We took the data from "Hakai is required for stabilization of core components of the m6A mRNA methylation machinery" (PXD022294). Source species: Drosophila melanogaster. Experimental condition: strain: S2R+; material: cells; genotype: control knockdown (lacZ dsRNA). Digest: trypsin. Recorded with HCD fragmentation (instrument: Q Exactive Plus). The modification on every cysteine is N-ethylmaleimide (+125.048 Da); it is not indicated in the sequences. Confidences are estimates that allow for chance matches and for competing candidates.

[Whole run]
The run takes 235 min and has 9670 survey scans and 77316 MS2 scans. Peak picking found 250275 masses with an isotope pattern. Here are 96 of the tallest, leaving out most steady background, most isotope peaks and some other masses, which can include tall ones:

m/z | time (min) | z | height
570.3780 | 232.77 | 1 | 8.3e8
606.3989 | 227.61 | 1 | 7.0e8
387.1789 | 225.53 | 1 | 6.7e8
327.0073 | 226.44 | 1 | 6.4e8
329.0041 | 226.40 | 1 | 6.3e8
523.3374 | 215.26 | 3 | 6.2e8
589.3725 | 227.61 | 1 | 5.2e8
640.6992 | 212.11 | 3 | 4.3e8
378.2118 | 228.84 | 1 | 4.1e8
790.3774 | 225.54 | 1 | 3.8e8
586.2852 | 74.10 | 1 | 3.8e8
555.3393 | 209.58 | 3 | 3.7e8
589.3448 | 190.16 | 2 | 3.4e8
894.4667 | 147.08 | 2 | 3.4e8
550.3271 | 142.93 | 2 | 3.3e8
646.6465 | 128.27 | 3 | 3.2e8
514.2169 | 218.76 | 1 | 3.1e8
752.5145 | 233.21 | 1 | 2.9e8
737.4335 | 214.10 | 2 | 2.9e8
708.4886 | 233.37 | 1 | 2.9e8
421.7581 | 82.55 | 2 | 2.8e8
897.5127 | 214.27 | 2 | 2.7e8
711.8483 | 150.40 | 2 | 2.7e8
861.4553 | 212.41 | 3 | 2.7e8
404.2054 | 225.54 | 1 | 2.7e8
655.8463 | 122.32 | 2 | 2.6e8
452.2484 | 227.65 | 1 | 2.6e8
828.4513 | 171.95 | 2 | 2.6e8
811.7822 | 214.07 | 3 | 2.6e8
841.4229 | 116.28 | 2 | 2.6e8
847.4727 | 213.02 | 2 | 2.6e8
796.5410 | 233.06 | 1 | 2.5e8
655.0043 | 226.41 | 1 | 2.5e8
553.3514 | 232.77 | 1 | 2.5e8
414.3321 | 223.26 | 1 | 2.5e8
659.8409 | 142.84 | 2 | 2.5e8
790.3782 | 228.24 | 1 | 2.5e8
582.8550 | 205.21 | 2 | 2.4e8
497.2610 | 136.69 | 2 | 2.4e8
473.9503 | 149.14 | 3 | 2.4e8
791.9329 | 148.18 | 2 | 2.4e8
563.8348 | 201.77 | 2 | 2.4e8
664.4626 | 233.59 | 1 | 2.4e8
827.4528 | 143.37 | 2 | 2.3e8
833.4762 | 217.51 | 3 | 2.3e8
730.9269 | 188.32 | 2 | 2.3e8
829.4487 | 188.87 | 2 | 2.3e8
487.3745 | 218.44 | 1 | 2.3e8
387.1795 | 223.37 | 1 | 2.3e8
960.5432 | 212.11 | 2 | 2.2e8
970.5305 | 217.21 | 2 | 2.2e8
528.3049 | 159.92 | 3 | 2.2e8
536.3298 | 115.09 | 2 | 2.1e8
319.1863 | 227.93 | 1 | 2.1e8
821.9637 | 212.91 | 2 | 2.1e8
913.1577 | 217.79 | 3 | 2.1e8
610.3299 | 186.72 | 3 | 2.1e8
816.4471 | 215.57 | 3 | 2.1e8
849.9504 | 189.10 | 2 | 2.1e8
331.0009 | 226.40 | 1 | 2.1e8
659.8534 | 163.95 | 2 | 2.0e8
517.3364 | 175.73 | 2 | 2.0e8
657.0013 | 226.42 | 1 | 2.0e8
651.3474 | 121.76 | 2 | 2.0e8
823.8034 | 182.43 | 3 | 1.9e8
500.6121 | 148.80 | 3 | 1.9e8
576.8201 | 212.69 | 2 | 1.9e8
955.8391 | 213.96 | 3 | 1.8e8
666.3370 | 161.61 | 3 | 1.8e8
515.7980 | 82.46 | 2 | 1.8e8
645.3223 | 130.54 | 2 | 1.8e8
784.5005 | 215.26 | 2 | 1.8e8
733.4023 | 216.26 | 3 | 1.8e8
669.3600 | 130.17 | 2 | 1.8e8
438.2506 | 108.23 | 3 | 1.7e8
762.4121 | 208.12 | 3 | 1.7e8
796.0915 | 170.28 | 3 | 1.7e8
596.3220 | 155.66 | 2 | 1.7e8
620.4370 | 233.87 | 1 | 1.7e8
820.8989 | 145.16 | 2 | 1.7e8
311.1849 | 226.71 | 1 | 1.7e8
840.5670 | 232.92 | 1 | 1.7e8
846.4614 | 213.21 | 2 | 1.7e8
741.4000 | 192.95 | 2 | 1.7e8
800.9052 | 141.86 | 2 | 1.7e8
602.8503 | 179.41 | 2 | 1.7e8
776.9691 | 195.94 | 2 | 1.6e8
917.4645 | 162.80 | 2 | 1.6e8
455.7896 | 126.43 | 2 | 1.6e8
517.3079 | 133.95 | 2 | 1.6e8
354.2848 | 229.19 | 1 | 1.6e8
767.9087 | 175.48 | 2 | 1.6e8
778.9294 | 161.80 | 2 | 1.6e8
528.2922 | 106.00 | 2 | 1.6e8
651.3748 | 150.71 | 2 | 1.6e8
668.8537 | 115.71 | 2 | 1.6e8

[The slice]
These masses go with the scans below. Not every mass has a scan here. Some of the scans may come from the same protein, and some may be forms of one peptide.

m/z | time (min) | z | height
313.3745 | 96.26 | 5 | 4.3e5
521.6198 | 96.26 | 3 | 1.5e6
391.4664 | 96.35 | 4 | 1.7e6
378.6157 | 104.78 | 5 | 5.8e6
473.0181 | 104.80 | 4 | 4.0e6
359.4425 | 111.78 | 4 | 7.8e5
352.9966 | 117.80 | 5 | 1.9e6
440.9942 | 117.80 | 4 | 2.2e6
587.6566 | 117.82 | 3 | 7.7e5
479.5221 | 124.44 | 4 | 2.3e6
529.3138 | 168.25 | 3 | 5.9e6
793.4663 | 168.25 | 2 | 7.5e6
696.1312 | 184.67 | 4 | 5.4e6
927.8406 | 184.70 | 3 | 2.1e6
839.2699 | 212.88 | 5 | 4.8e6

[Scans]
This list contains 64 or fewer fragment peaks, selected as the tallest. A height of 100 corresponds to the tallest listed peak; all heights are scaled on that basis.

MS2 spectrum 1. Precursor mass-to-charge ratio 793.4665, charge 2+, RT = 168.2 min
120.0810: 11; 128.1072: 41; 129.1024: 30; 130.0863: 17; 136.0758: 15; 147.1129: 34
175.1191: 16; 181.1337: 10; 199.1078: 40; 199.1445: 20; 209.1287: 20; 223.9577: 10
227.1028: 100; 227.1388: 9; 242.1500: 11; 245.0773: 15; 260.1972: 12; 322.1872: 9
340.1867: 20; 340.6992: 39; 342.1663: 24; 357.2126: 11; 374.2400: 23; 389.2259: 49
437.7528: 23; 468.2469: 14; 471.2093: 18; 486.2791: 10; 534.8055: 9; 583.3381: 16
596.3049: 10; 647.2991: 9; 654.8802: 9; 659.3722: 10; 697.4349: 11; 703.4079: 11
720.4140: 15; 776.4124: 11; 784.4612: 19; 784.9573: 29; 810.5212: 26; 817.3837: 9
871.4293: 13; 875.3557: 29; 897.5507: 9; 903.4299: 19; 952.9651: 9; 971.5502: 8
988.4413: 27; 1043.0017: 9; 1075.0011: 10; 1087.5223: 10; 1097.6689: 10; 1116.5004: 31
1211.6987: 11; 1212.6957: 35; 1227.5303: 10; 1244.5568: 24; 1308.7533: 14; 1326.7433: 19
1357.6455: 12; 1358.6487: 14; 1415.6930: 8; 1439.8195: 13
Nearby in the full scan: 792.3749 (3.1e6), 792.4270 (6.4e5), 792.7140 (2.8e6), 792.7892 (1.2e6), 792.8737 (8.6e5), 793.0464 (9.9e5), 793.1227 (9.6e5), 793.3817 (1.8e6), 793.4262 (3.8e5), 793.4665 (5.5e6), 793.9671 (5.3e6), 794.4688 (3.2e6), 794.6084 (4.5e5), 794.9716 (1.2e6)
Labelled peaks: y1 +K 147.1129, y2 +L 260.1972, y3 +N 374.2400, y7 776.4124, b6 697.4349, b7 +I 810.5212, b8 +S 897.5507, b10 +SL 1097.6689, b11 +D 1212.6957, b12 +N 1326.7433, b13 +L 1439.8195, b13 2+ 720.4140, y1-H2O 129.1024, y1-NH3 130.0863, y3-NH3 357.2126, precursor-H2O 2+ 784.4612, precursor-NH3 2+ 784.9573
Sequence: RIVSQLISSLDNLK
Est. probability: 99%
Source protein: Smallminded, isoform A (smid, Q9VS62)

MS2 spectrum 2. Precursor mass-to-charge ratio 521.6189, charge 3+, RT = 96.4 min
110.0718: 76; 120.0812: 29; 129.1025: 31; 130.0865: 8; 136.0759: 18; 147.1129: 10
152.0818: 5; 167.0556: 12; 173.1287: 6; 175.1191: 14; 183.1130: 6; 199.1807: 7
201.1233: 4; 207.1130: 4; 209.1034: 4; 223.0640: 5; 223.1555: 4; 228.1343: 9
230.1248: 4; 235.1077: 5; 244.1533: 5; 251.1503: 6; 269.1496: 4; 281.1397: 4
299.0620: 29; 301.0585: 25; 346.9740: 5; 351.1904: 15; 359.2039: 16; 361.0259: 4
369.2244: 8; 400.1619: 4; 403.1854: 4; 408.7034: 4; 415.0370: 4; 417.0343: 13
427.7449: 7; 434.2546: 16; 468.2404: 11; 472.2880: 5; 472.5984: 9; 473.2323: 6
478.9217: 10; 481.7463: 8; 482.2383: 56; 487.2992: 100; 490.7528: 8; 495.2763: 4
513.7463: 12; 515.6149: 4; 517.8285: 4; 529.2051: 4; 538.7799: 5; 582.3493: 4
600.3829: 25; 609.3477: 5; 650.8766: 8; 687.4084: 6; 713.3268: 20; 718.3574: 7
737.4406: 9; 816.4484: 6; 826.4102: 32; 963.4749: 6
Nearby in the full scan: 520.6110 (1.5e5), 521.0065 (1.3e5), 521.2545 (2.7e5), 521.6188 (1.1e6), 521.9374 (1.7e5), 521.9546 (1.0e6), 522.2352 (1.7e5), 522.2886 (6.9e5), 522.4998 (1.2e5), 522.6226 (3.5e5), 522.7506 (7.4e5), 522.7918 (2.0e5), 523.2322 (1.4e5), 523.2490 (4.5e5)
Labelled peaks: y1 +K 147.1129, y4 +PSR 487.2992, y4 2+ 244.1533, y5 +I 600.3829, y6 +H 737.4406, y6 2+ 369.2244, y9 2+ +IAI 517.8285, y10 2+ +E 582.3493, y11 2+ +H 650.8766, y11 3+ 434.2546, y12 3+ +D 472.5984, b3 +FDH 400.1619, b4 +E 529.2051, b6 +IA 713.3268, b7 +I 826.4102, b8 +H 963.4749, b8 2+ 482.2383, b9 2+ +I 538.7799, y1-H2O 129.1025, y1-NH3 130.0865, b8-H2O 2+ 473.2323, a2 235.1077, precursor-H2O 3+ 515.6149, int(IH-CO) 223.1555, int(IH) 251.1503, imm(H) 110.0718, imm(F) 120.0812
Sequence: FDHEIAIHIPSRK
Est. probability: 99%
Source protein: Smallminded, isoform A (smid, Q9VS62)

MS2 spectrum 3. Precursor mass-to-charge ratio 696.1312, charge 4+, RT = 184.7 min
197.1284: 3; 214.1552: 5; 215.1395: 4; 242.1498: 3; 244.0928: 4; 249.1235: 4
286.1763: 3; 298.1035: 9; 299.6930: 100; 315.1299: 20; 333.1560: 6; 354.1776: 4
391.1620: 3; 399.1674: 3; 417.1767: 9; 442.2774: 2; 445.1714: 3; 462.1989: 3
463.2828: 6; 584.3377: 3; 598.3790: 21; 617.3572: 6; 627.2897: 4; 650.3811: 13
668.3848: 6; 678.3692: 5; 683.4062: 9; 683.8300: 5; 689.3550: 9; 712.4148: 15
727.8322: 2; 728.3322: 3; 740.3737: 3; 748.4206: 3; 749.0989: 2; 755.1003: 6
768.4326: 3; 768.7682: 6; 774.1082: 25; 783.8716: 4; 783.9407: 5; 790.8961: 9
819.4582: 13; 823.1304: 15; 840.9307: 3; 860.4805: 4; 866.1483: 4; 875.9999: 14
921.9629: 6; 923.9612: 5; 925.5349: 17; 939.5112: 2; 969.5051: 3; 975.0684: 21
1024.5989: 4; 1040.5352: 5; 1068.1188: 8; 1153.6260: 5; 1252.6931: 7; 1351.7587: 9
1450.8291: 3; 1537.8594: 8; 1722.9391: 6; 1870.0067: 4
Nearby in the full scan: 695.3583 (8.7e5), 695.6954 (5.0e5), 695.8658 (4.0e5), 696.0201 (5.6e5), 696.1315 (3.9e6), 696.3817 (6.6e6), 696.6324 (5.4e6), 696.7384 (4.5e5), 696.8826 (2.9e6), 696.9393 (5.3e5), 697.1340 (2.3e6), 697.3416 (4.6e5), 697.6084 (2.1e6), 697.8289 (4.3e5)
Labelled peaks: y5 598.3790, y5 2+ 299.6930, y8 2+ +VLD 463.2828, y13 2+ 748.4206, y14 2+ +A 783.9407, y15 2+ +A 819.4582, y16 2+ +I 875.9999, y16 3+ 584.3377, y17 2+ +V 925.5349, y17 3+ 617.3572, y18 2+ +V 975.0684, y18 3+ 650.3811, y19 2+ +V 1024.5989, y19 3+ 683.4062, y20 2+ +S 1068.1188, y20 3+ 712.4148, y21 3+ +Q 755.1003, y22 3+ +G 774.1082, y23 3+ +F 823.1304, y24 3+ +E 866.1483, y25 4+ +N 678.3692, b3 +ANE 315.1299, b4 +F 462.1989, b3-NH3 298.1035, b4-NH3 445.1714, b19-H2O 2+ 969.5051, int(NE) 244.0928, int(SVV) 286.1763, int(FGQ) 333.1560, int(NEF) 391.1620
Sequence: ANEFGQSVVVIAATTRPDVLDPGLRR
Est. probability: 99%
Source protein: Smallminded, isoform A (smid, Q9VS62)

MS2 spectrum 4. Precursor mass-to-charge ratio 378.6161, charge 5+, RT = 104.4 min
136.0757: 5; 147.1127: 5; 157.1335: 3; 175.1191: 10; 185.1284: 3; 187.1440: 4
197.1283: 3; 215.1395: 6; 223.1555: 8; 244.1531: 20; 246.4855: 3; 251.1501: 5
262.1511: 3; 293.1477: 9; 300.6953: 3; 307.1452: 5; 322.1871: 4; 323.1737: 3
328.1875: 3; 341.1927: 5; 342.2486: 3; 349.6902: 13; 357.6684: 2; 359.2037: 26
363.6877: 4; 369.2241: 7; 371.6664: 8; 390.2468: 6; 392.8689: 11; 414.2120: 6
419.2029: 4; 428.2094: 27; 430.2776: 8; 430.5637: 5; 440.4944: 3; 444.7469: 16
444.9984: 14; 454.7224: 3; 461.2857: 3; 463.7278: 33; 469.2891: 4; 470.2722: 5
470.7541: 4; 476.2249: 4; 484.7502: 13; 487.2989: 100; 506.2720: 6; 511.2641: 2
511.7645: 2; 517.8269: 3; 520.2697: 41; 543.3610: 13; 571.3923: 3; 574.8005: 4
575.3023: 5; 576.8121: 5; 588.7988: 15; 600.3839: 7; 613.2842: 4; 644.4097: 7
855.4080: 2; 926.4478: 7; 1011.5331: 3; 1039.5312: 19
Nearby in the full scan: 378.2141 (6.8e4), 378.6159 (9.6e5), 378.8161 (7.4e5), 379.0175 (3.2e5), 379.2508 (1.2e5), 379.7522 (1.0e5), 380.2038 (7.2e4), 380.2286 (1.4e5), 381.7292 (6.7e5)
Compared with scan 2, the neutral mass is about 326.21 Da heavier. Recurring here: scan 2's y1, y4, y4 2+, y5, y6 2+ and y9 2+. Shifted by that mass: scan 2's b4 to 855.4080 (b7 here), b6 to 1039.5312 (b9 here).
Labelled peaks: y1 +K 147.1127, y3 +SR 390.2468, y4 +P 487.2989, y4 2+ 244.1531, y5 +I 600.3839, y5 2+ 300.6953, y6 2+ +H 369.2241, y6 3+ 246.4855, y8 2+ +AI 461.2857, y9 2+ +I 517.8269, b6 2+ 363.6877, b7 +E 855.4080, b7 2+ 428.2094, b8 2+ +I 484.7502, b9 +A 1039.5312, b9 2+ 520.2697, b10 2+ +I 576.8121, b11 3+ +H 430.5637, y4-H2O 469.2891, y4-NH3 470.2722, b7-H2O 2+ 419.2029, b9-H2O 2+ 511.2641, a9 1011.5331, int(IA-CO) 157.1335, int(IA) 185.1284, int(IH-CO) 223.1555, int(IH) 251.1501, int(AIH) 322.1871, int(PSR) 341.1927, int(GRFD) 476.2249, b9-H2O 2+ M+1 511.7645
Sequence: IGRFDHEIAIHIPSRK
Est. probability: 99%
Source protein: Smallminded, isoform A (smid, Q9VS62)

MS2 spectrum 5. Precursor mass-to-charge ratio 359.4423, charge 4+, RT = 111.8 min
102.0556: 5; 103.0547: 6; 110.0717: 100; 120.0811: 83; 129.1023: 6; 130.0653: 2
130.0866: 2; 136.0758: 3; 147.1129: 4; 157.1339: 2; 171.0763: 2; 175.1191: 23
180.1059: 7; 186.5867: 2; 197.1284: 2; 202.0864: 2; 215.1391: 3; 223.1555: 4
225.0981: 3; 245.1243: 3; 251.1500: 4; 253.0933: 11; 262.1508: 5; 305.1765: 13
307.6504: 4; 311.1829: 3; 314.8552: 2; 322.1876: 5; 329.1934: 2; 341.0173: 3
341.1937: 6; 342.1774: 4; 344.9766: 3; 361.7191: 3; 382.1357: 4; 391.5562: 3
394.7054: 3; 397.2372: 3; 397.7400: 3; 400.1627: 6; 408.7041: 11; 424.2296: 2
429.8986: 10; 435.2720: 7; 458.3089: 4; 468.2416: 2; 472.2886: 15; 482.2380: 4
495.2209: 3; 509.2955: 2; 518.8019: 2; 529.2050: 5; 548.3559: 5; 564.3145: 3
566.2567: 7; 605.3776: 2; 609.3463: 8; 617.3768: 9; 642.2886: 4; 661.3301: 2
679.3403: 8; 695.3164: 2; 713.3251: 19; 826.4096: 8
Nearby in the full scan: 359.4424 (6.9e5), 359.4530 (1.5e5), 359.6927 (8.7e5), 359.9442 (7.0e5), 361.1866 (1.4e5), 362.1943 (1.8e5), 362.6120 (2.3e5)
Against scan 2, the neutral mass is about 128.09 Da lighter. The peaks in common include that scan's b3, b4, b6, b7 and b8 2+. Moved by the same mass, divided by the ion's charge: scan 2's y4 2+ to 180.1059 (y3 2+ here), y5 to 472.2886 (y4 here), y6 to 609.3463 (y5 here), y6 2+ to 305.1765 (y5 2+ here), y11 3+ to 391.5562 (y10 3+ here).
Labelled peaks: y1 +R 175.1191, y2 +S 262.1508, y3 2+ +P 180.1059, y4 +I 472.2886, y5 +H 609.3463, y5 2+ 305.1765, y6 2+ +I 361.7191, y7 2+ +A 397.2372, y10 3+ +HEI 391.5562, y11 3+ +D 429.8986, b3 +FDH 400.1627, b4 +E 529.2050, b5 +I 642.2886, b6 +A 713.3251, b7 +I 826.4096, b8 2+ +H 482.2380, y2-NH3 245.1243, y3-H2O 341.1937, y3-NH3 342.1774, y9-H2O 2+ 509.2955, b6-H2O 695.3164, int(IH-CO) 223.1555, int(DH-CO) 225.0981, int(IH) 251.1500, int(DH) 253.0933, int(AIH) 322.1876, int(DHE) 382.1357, int(IAIH) 435.2720, int(DHEI) 495.2209, imm(E) 102.0556, imm(H) 110.0717, imm(F) 120.0811
Sequence: FDHEIAIHIPSR
Est. probability: 99%
Source protein: Smallminded, isoform A (smid, Q9VS62)

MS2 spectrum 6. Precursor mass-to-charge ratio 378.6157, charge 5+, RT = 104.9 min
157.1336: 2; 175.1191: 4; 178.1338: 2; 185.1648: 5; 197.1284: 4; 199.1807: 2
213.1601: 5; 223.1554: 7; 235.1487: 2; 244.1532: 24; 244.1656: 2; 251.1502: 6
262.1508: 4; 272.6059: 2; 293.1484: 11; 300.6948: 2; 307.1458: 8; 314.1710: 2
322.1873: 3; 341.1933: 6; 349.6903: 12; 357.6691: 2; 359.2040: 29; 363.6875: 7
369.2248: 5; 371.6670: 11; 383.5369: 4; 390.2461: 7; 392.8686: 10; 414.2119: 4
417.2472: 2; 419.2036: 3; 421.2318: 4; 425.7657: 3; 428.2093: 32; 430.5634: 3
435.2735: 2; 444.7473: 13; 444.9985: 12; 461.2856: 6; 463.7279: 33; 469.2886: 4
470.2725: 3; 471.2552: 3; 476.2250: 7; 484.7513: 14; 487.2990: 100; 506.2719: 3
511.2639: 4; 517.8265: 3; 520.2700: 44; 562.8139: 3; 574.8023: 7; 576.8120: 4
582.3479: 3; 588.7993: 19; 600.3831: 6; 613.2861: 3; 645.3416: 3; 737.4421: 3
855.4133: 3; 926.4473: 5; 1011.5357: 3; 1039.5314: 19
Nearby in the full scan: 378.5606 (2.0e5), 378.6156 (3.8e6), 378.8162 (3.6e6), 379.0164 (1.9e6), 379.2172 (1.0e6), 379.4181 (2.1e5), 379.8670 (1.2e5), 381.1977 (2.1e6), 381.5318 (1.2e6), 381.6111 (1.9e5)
The same precursor as scan 4 and at about the same time. Recurring here: that scan's y3, y4, y4 2+, y5, y5 2+, y6 2+, y8 2+ and y9 2+.
Labelled peaks: y3 +SRK 390.2461, y4 +P 487.2990, y4 2+ 244.1532, y5 +I 600.3831, y5 2+ 300.6948, y6 +H 737.4421, y6 2+ 369.2248, y7 2+ +I 425.7657, y8 2+ +A 461.2856, y9 2+ +I 517.8265, y10 2+ +E 582.3479, b6 2+ 363.6875, b7 +E 855.4133, b7 2+ 428.2093, b8 2+ +I 484.7513, b9 +A 1039.5314, b9 2+ 520.2700, b10 2+ +I 576.8120, b11 2+ +H 645.3416, b11 3+ 430.5634, y4-H2O 469.2886, y4-NH3 470.2725, y4-H2O 2+ 235.1487, b7-H2O 2+ 419.2036, b9-H2O 2+ 511.2639, a9 1011.5357, int(IH-CO) 223.1554, int(IH) 251.1502, int(EIA) 314.1710, int(AIH) 322.1873, int(PSR) 341.1933, int(IAIH) 435.2735, int(GRFD) 476.2250
Sequence: IGRFDHEIAIHIPSRK
Est. probability: 99%
Source protein: Smallminded, isoform A (smid, Q9VS62)

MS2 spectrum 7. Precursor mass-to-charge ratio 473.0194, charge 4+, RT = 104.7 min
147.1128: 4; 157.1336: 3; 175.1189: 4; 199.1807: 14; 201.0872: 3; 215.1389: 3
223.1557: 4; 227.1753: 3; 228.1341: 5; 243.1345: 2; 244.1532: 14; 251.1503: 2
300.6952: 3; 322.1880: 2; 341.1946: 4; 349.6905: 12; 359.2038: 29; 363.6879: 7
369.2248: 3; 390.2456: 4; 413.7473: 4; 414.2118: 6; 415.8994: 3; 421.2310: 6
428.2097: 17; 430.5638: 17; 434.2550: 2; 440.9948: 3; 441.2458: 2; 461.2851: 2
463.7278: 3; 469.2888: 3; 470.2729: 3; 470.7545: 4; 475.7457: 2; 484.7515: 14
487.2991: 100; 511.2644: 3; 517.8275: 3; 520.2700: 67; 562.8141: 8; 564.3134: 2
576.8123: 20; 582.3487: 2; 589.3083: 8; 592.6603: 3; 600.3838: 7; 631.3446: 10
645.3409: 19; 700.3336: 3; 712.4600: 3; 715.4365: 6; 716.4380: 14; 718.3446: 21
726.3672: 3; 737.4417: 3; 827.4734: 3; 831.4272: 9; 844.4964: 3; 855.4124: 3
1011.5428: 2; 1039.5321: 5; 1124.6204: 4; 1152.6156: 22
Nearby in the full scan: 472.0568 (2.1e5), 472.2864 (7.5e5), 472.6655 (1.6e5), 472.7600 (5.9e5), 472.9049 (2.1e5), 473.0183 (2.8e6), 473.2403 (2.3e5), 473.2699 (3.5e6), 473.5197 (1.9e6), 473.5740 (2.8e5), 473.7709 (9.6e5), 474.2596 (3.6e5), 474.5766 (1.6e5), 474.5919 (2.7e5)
Same neutral mass as scan 4, at another charge and at about the same time. Recurring here: that scan's y3, y4, y4 2+, y5, y5 2+, y6 2+, y8 2+ and y9 2+.
Labelled peaks: y1 +K 147.1128, y3 +SR 390.2456, y4 +P 487.2991, y4 2+ 244.1532, y5 +I 600.3838, y5 2+ 300.6952, y6 +H 737.4417, y6 2+ 369.2248, y8 2+ +AI 461.2851, y9 2+ +I 517.8275, y10 2+ +E 582.3487, y11 3+ +H 434.2550, y15 3+ 592.6603, b5 589.3083, b6 +H 726.3672, b6 2+ 363.6879, b7 +E 855.4124, b7 2+ 428.2097, b8 2+ +I 484.7515, b9 +A 1039.5321, b9 2+ 520.2700, b10 +I 1152.6156, b10 2+ 576.8123, b11 2+ +H 645.3409, b11 3+ 430.5638, y4-H2O 469.2888, y4-NH3 470.2729, b8-H2O 2+ 475.7457, b9-H2O 2+ 511.2644, a9 1011.5428, a10 1124.6204, int(EI-CO) 215.1389, int(IH-CO) 223.1557, int(EI) 243.1345, int(IH) 251.1503, int(AIH) 322.1880, int(PSR) 341.1946
Sequence: IGRFDHEIAIHIPSRK
Est. probability: 99%
Source protein: Smallminded, isoform A (smid, Q9VS62)

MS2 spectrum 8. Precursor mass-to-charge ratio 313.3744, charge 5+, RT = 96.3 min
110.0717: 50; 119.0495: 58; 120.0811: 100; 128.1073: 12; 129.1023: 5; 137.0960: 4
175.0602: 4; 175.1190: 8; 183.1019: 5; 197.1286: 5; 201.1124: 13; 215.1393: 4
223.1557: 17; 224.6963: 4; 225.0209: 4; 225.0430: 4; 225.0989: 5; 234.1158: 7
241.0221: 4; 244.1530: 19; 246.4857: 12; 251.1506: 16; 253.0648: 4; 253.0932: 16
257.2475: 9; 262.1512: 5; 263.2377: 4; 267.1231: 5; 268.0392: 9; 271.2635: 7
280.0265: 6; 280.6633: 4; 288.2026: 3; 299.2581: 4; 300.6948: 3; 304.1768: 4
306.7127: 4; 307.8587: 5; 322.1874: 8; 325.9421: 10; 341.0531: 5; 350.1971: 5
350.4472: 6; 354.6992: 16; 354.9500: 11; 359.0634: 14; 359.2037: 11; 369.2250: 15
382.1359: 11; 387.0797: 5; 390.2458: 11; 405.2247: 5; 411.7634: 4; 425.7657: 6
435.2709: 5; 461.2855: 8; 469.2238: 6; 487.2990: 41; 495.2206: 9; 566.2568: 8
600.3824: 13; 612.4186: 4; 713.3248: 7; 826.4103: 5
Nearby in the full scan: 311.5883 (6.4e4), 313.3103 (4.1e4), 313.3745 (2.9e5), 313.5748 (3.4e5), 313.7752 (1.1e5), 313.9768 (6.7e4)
Same neutral mass as scan 2, at another charge and at about the same time. Recurring here: scan 2's b6, b7, y4, y4 2+, y5 and y6 2+.
Labelled peaks: y3 +SRK 390.2458, y4 +P 487.2990, y4 2+ 244.1530, y5 +I 600.3824, y5 2+ 300.6948, y6 2+ +H 369.2250, y6 3+ 246.4857, y7 2+ +I 425.7657, y8 2+ +A 461.2855, y8 3+ 307.8587, b6 713.3248, b7 +I 826.4103, y1-H2O 129.1023, int(IH-CO) 223.1557, int(DH-CO) 225.0989, int(IH) 251.1506, int(DH) 253.0932, int(AIH) 322.1874, int(DHE) 382.1359, int(IAIH) 435.2709, int(DHEI) 495.2206, imm(H) 110.0717, imm(F) 120.0811
Sequence: FDHEIAIHIPSRK
Est. probability: 99%
Source protein: Smallminded, isoform A (smid, Q9VS62)

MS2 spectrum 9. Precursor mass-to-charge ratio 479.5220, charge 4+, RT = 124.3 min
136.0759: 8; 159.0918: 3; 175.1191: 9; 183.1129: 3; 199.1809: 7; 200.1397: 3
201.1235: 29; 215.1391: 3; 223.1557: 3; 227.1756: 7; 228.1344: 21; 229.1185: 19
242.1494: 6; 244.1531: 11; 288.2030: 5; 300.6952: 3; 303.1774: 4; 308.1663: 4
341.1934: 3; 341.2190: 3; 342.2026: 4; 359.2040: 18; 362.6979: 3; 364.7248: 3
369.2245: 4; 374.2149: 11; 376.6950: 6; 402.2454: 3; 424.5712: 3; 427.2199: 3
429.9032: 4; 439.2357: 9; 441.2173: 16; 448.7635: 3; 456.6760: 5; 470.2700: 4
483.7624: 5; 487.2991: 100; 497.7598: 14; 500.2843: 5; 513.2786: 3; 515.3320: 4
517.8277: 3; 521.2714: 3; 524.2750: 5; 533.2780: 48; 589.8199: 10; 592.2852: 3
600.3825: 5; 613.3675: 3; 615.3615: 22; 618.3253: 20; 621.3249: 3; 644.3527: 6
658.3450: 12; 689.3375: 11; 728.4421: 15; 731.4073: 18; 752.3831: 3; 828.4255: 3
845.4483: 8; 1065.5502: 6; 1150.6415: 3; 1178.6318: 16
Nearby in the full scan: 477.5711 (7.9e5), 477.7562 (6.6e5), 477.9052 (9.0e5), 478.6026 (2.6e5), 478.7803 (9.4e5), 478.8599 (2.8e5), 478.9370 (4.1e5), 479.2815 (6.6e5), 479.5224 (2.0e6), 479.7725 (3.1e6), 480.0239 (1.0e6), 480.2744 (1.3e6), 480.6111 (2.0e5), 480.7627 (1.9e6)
Compared with scan 7, this peptide measures about 26.01 Da heavier. Recurring here: scan 7's y4, y4 2+, y5, y5 2+, y6 2+ and y9 2+. Moved by the same mass, divided by the ion's charge: that scan's b6 to 752.3831, b6 2+ to 376.6950, b7 2+ to 441.2173, b8 2+ to 497.7598, b9 to 1065.5502.
Labelled peaks: y4 487.2991, y4 2+ 244.1531, y5 +I 600.3825, y5 2+ 300.6952, y6 2+ +H 369.2245, y9 2+ +IAI 517.8277, b5 2+ 308.1663, b6 +H 752.3831, b6 2+ 376.6950, b7 2+ +E 441.2173, b8 2+ +I 497.7598, b9 +A 1065.5502, b9 2+ 533.2780, b10 +I 1178.6318, b10 2+ 589.8199, b11 2+ +H 658.3450, b11 3+ 439.2357, y4-NH3 470.2700, b9-H2O 2+ 524.2750, a10 1150.6415, int(PSR) 341.1934
Sequence: (+26.02)-IGRFDHEIAIHIPSRK
Est. probability: 80%
Source protein: Smallminded, isoform A (smid, Q9VS62), if the peptide is right

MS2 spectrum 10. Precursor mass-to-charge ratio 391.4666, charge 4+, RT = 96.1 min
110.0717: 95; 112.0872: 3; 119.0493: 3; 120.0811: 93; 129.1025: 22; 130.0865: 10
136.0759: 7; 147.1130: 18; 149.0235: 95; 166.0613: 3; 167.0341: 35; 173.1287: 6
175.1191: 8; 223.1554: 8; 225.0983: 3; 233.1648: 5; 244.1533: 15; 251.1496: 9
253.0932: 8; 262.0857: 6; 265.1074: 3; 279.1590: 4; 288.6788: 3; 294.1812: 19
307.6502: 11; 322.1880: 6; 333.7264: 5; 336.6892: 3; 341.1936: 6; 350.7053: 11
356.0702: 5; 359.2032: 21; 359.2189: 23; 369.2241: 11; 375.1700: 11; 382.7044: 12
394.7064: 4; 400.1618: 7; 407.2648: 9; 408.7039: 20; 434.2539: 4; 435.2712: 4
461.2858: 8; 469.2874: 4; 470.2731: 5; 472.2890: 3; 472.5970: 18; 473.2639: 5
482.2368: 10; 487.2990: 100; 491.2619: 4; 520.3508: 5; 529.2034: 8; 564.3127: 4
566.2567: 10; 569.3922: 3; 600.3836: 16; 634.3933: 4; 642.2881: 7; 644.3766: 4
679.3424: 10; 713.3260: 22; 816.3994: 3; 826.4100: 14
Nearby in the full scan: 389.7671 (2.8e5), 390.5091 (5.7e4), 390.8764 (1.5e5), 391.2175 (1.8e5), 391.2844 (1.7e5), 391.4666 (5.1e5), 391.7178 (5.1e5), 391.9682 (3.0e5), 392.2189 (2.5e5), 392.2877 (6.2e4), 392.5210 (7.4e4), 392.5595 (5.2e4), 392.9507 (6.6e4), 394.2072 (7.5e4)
The same neutral mass as scan 8, at another charge and at about the same time. Recurring here: that scan's b6, b7, y4, y4 2+, y5, y6 2+ and y8 2+.
Labelled peaks: y1 +K 147.1130, y4 +PSR 487.2990, y4 2+ 244.1533, y5 +I 600.3836, y6 2+ +H 369.2241, y8 2+ +AI 461.2858, y11 3+ +HEI 434.2539, y12 3+ +D 472.5970, b3 +FDH 400.1618, b4 +E 529.2034, b4 2+ 265.1074, b5 +I 642.2881, b6 +A 713.3260, b7 +I 826.4100, b8 2+ +H 482.2368, y1-H2O 129.1025, y1-NH3 130.0865, y4-H2O 469.2874, y4-NH3 470.2731, int(IH-CO) 223.1554, int(DH-CO) 225.0983, int(IH) 251.1496, int(DH) 253.0932, int(AIH) 322.1880, int(PSR) 341.1936, int(IAIH) 435.2712, imm(H) 110.0717, imm(R-NH3) 112.0872, imm(F) 120.0811
Sequence: FDHEIAIHIPSRK
Est. probability: 99%
Source protein: Smallminded, isoform A (smid, Q9VS62)

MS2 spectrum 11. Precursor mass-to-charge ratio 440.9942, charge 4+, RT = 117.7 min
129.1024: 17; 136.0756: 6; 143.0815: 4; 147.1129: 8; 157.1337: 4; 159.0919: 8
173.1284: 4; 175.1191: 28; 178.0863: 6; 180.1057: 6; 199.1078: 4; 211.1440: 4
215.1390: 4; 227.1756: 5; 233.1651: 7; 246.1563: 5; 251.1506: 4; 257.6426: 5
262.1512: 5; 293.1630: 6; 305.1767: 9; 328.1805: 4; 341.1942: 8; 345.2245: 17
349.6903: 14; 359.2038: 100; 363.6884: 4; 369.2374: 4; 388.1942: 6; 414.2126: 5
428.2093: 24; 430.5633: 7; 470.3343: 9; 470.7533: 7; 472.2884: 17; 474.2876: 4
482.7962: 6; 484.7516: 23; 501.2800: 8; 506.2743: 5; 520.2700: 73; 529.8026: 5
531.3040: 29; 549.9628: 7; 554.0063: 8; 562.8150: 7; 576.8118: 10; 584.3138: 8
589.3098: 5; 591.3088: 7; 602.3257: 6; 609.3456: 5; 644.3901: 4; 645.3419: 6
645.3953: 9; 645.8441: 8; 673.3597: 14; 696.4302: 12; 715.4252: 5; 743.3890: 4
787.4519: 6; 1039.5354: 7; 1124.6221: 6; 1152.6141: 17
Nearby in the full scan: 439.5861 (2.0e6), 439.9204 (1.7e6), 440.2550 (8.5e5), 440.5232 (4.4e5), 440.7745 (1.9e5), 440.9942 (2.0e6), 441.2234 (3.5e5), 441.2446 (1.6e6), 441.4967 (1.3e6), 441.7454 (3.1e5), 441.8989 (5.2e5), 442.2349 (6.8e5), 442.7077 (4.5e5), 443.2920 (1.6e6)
Relative to scan 6, the neutral mass is about 128.09 Da lighter. Shared peaks include that scan's b6 2+, b7 2+, b8 2+, b9, b9 2+, b10 2+, b11 2+ and b11 3+. Shifted by that mass, divided by the ion's charge: scan 6's y3 to 262.1512 (y2 here), y4 to 359.2038 (y3 here), y4 2+ to 180.1057 (y3 2+ here), y5 to 472.2884 (y4 here), y6 to 609.3456 (y5 here).
Labelled peaks: y1 +R 175.1191, y2 +S 262.1512, y3 +P 359.2038, y3 2+ 180.1057, y4 +I 472.2884, y5 +H 609.3456, y5 2+ 305.1767, y14 3+ 549.9628, b4 474.2876, b5 +D 589.3098, b6 2+ +H 363.6884, b7 2+ +E 428.2093, b8 2+ +I 484.7516, b9 +A 1039.5354, b9 2+ 520.2700, b10 +I 1152.6141, b10 2+ 576.8118, b11 2+ +H 645.3419, b11 3+ 430.5633, y3-H2O 341.1942, a10 1124.6221, int(IP) 211.1440, int(IH) 251.1506, b11 2+ M+1 645.8441
Sequence: IGRFDHEIAIHIPSR
Est. probability: 99%
Source protein: Smallminded, isoform A (smid, Q9VS62)
Another precursor seems to contribute: RSSGITAIWVAR (3+), giving y2 246.1563, y3 345.2245, b4 388.1942, b5 501.2800, y4 531.3040, b6 602.3257, y5 644.3901, b7 673.3597, y6 715.4252

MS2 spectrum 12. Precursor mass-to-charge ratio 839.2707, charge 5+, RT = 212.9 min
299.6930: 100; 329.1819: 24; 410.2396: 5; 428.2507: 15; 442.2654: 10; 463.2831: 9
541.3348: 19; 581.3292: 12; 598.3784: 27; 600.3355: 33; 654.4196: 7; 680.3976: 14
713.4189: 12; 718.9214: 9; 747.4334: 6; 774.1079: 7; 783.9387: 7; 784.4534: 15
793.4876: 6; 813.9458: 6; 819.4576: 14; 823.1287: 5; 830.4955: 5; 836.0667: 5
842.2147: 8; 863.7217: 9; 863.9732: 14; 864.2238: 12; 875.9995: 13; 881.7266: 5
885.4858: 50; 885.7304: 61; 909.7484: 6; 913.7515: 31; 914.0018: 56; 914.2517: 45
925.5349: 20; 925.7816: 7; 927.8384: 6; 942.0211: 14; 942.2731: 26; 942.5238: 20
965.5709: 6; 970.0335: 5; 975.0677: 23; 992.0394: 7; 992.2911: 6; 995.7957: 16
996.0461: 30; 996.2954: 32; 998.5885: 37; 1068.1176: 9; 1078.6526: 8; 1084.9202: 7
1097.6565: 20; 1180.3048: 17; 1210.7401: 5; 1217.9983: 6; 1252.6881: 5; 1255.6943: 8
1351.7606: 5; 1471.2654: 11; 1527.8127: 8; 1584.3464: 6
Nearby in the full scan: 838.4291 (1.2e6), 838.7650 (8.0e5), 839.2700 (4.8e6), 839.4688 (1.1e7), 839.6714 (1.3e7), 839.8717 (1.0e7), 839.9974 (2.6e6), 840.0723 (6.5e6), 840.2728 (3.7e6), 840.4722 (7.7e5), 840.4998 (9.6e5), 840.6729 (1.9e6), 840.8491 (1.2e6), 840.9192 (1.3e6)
Compared with scan 3, this peptide measures about 1410.82 Da heavier. Shared peaks include that scan's y14 2+, y15 2+, y16 2+, y17 2+, y18 2+, y20 2+, y22 3+ and y23 3+.
Labelled peaks: y5 598.3784, y5 2+ 299.6930, y8 2+ +VLD 463.2831, y14 2+ 783.9387, y15 2+ +A 819.4576, y16 2+ +I 875.9995, y17 2+ +V 925.5349, y18 2+ +V 975.0677, y20 2+ +SV 1068.1176, y22 3+ +GQ 774.1079, y23 3+ +F 823.1287, y26 3+ +ANE 927.8384, y33 3+ 1180.3048, y34 3+ +I 1217.9983, y35 3+ +L 1255.6943, b4 428.2507, b5 +L 541.3348, b6 +I 654.4196, b4-H2O 410.2396, int(SQL) 329.1819, int(SQLI) 442.2654
Sequence: IVSQLISSLDNLKANEFGQSVVVIAATTRPDVLDPGLRR
Est. probability: 90%
Source protein: Smallminded, isoform A (smid, Q9VS62)
Another precursor seems to contribute: ALGPELVLTAIPLADGK (2+), giving b6 581.3292, y6 600.3355, b7 680.3976, y7 713.4189, y8 784.4534, b8 793.4876, b10 965.5709, y10 998.5885, b11 1078.6526, y11 1097.6565, y12 1210.7401

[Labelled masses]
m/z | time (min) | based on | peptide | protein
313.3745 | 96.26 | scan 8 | FDHEIAIHIPSRK | smid
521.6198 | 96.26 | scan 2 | FDHEIAIHIPSRK | smid
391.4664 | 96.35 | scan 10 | FDHEIAIHIPSRK | smid
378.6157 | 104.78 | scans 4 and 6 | IGRFDHEIAIHIPSRK | smid
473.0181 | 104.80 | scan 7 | IGRFDHEIAIHIPSRK | smid
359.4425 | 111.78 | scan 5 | FDHEIAIHIPSR | smid
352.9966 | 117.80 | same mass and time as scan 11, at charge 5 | IGRFDHEIAIHIPSR | smid
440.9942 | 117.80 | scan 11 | IGRFDHEIAIHIPSR | smid
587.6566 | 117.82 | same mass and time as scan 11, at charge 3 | IGRFDHEIAIHIPSR | smid
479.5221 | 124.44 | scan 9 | (+26.02)-IGRFDHEIAIHIPSRK (uncertain) | smid, if the peptide is right
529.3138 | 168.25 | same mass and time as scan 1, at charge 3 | RIVSQLISSLDNLK | smid
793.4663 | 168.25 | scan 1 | RIVSQLISSLDNLK | smid
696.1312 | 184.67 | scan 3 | ANEFGQSVVVIAATTRPDVLDPGLRR | smid
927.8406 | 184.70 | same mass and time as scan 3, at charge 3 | ANEFGQSVVVIAATTRPDVLDPGLRR | smid
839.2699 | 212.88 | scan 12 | IVSQLISSLDNLKANEFGQSVVVIAATTRPDVLDPGLRR | smid

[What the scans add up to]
- Scans 1, 2, 3, 4, 5, 6, 7, 8, 10, 11 and 12: 7 peptides of Smallminded, isoform A (smid, Q9VS62). These scans cover residues 369-424 of its 944 residues. Scan 9 may belong here too.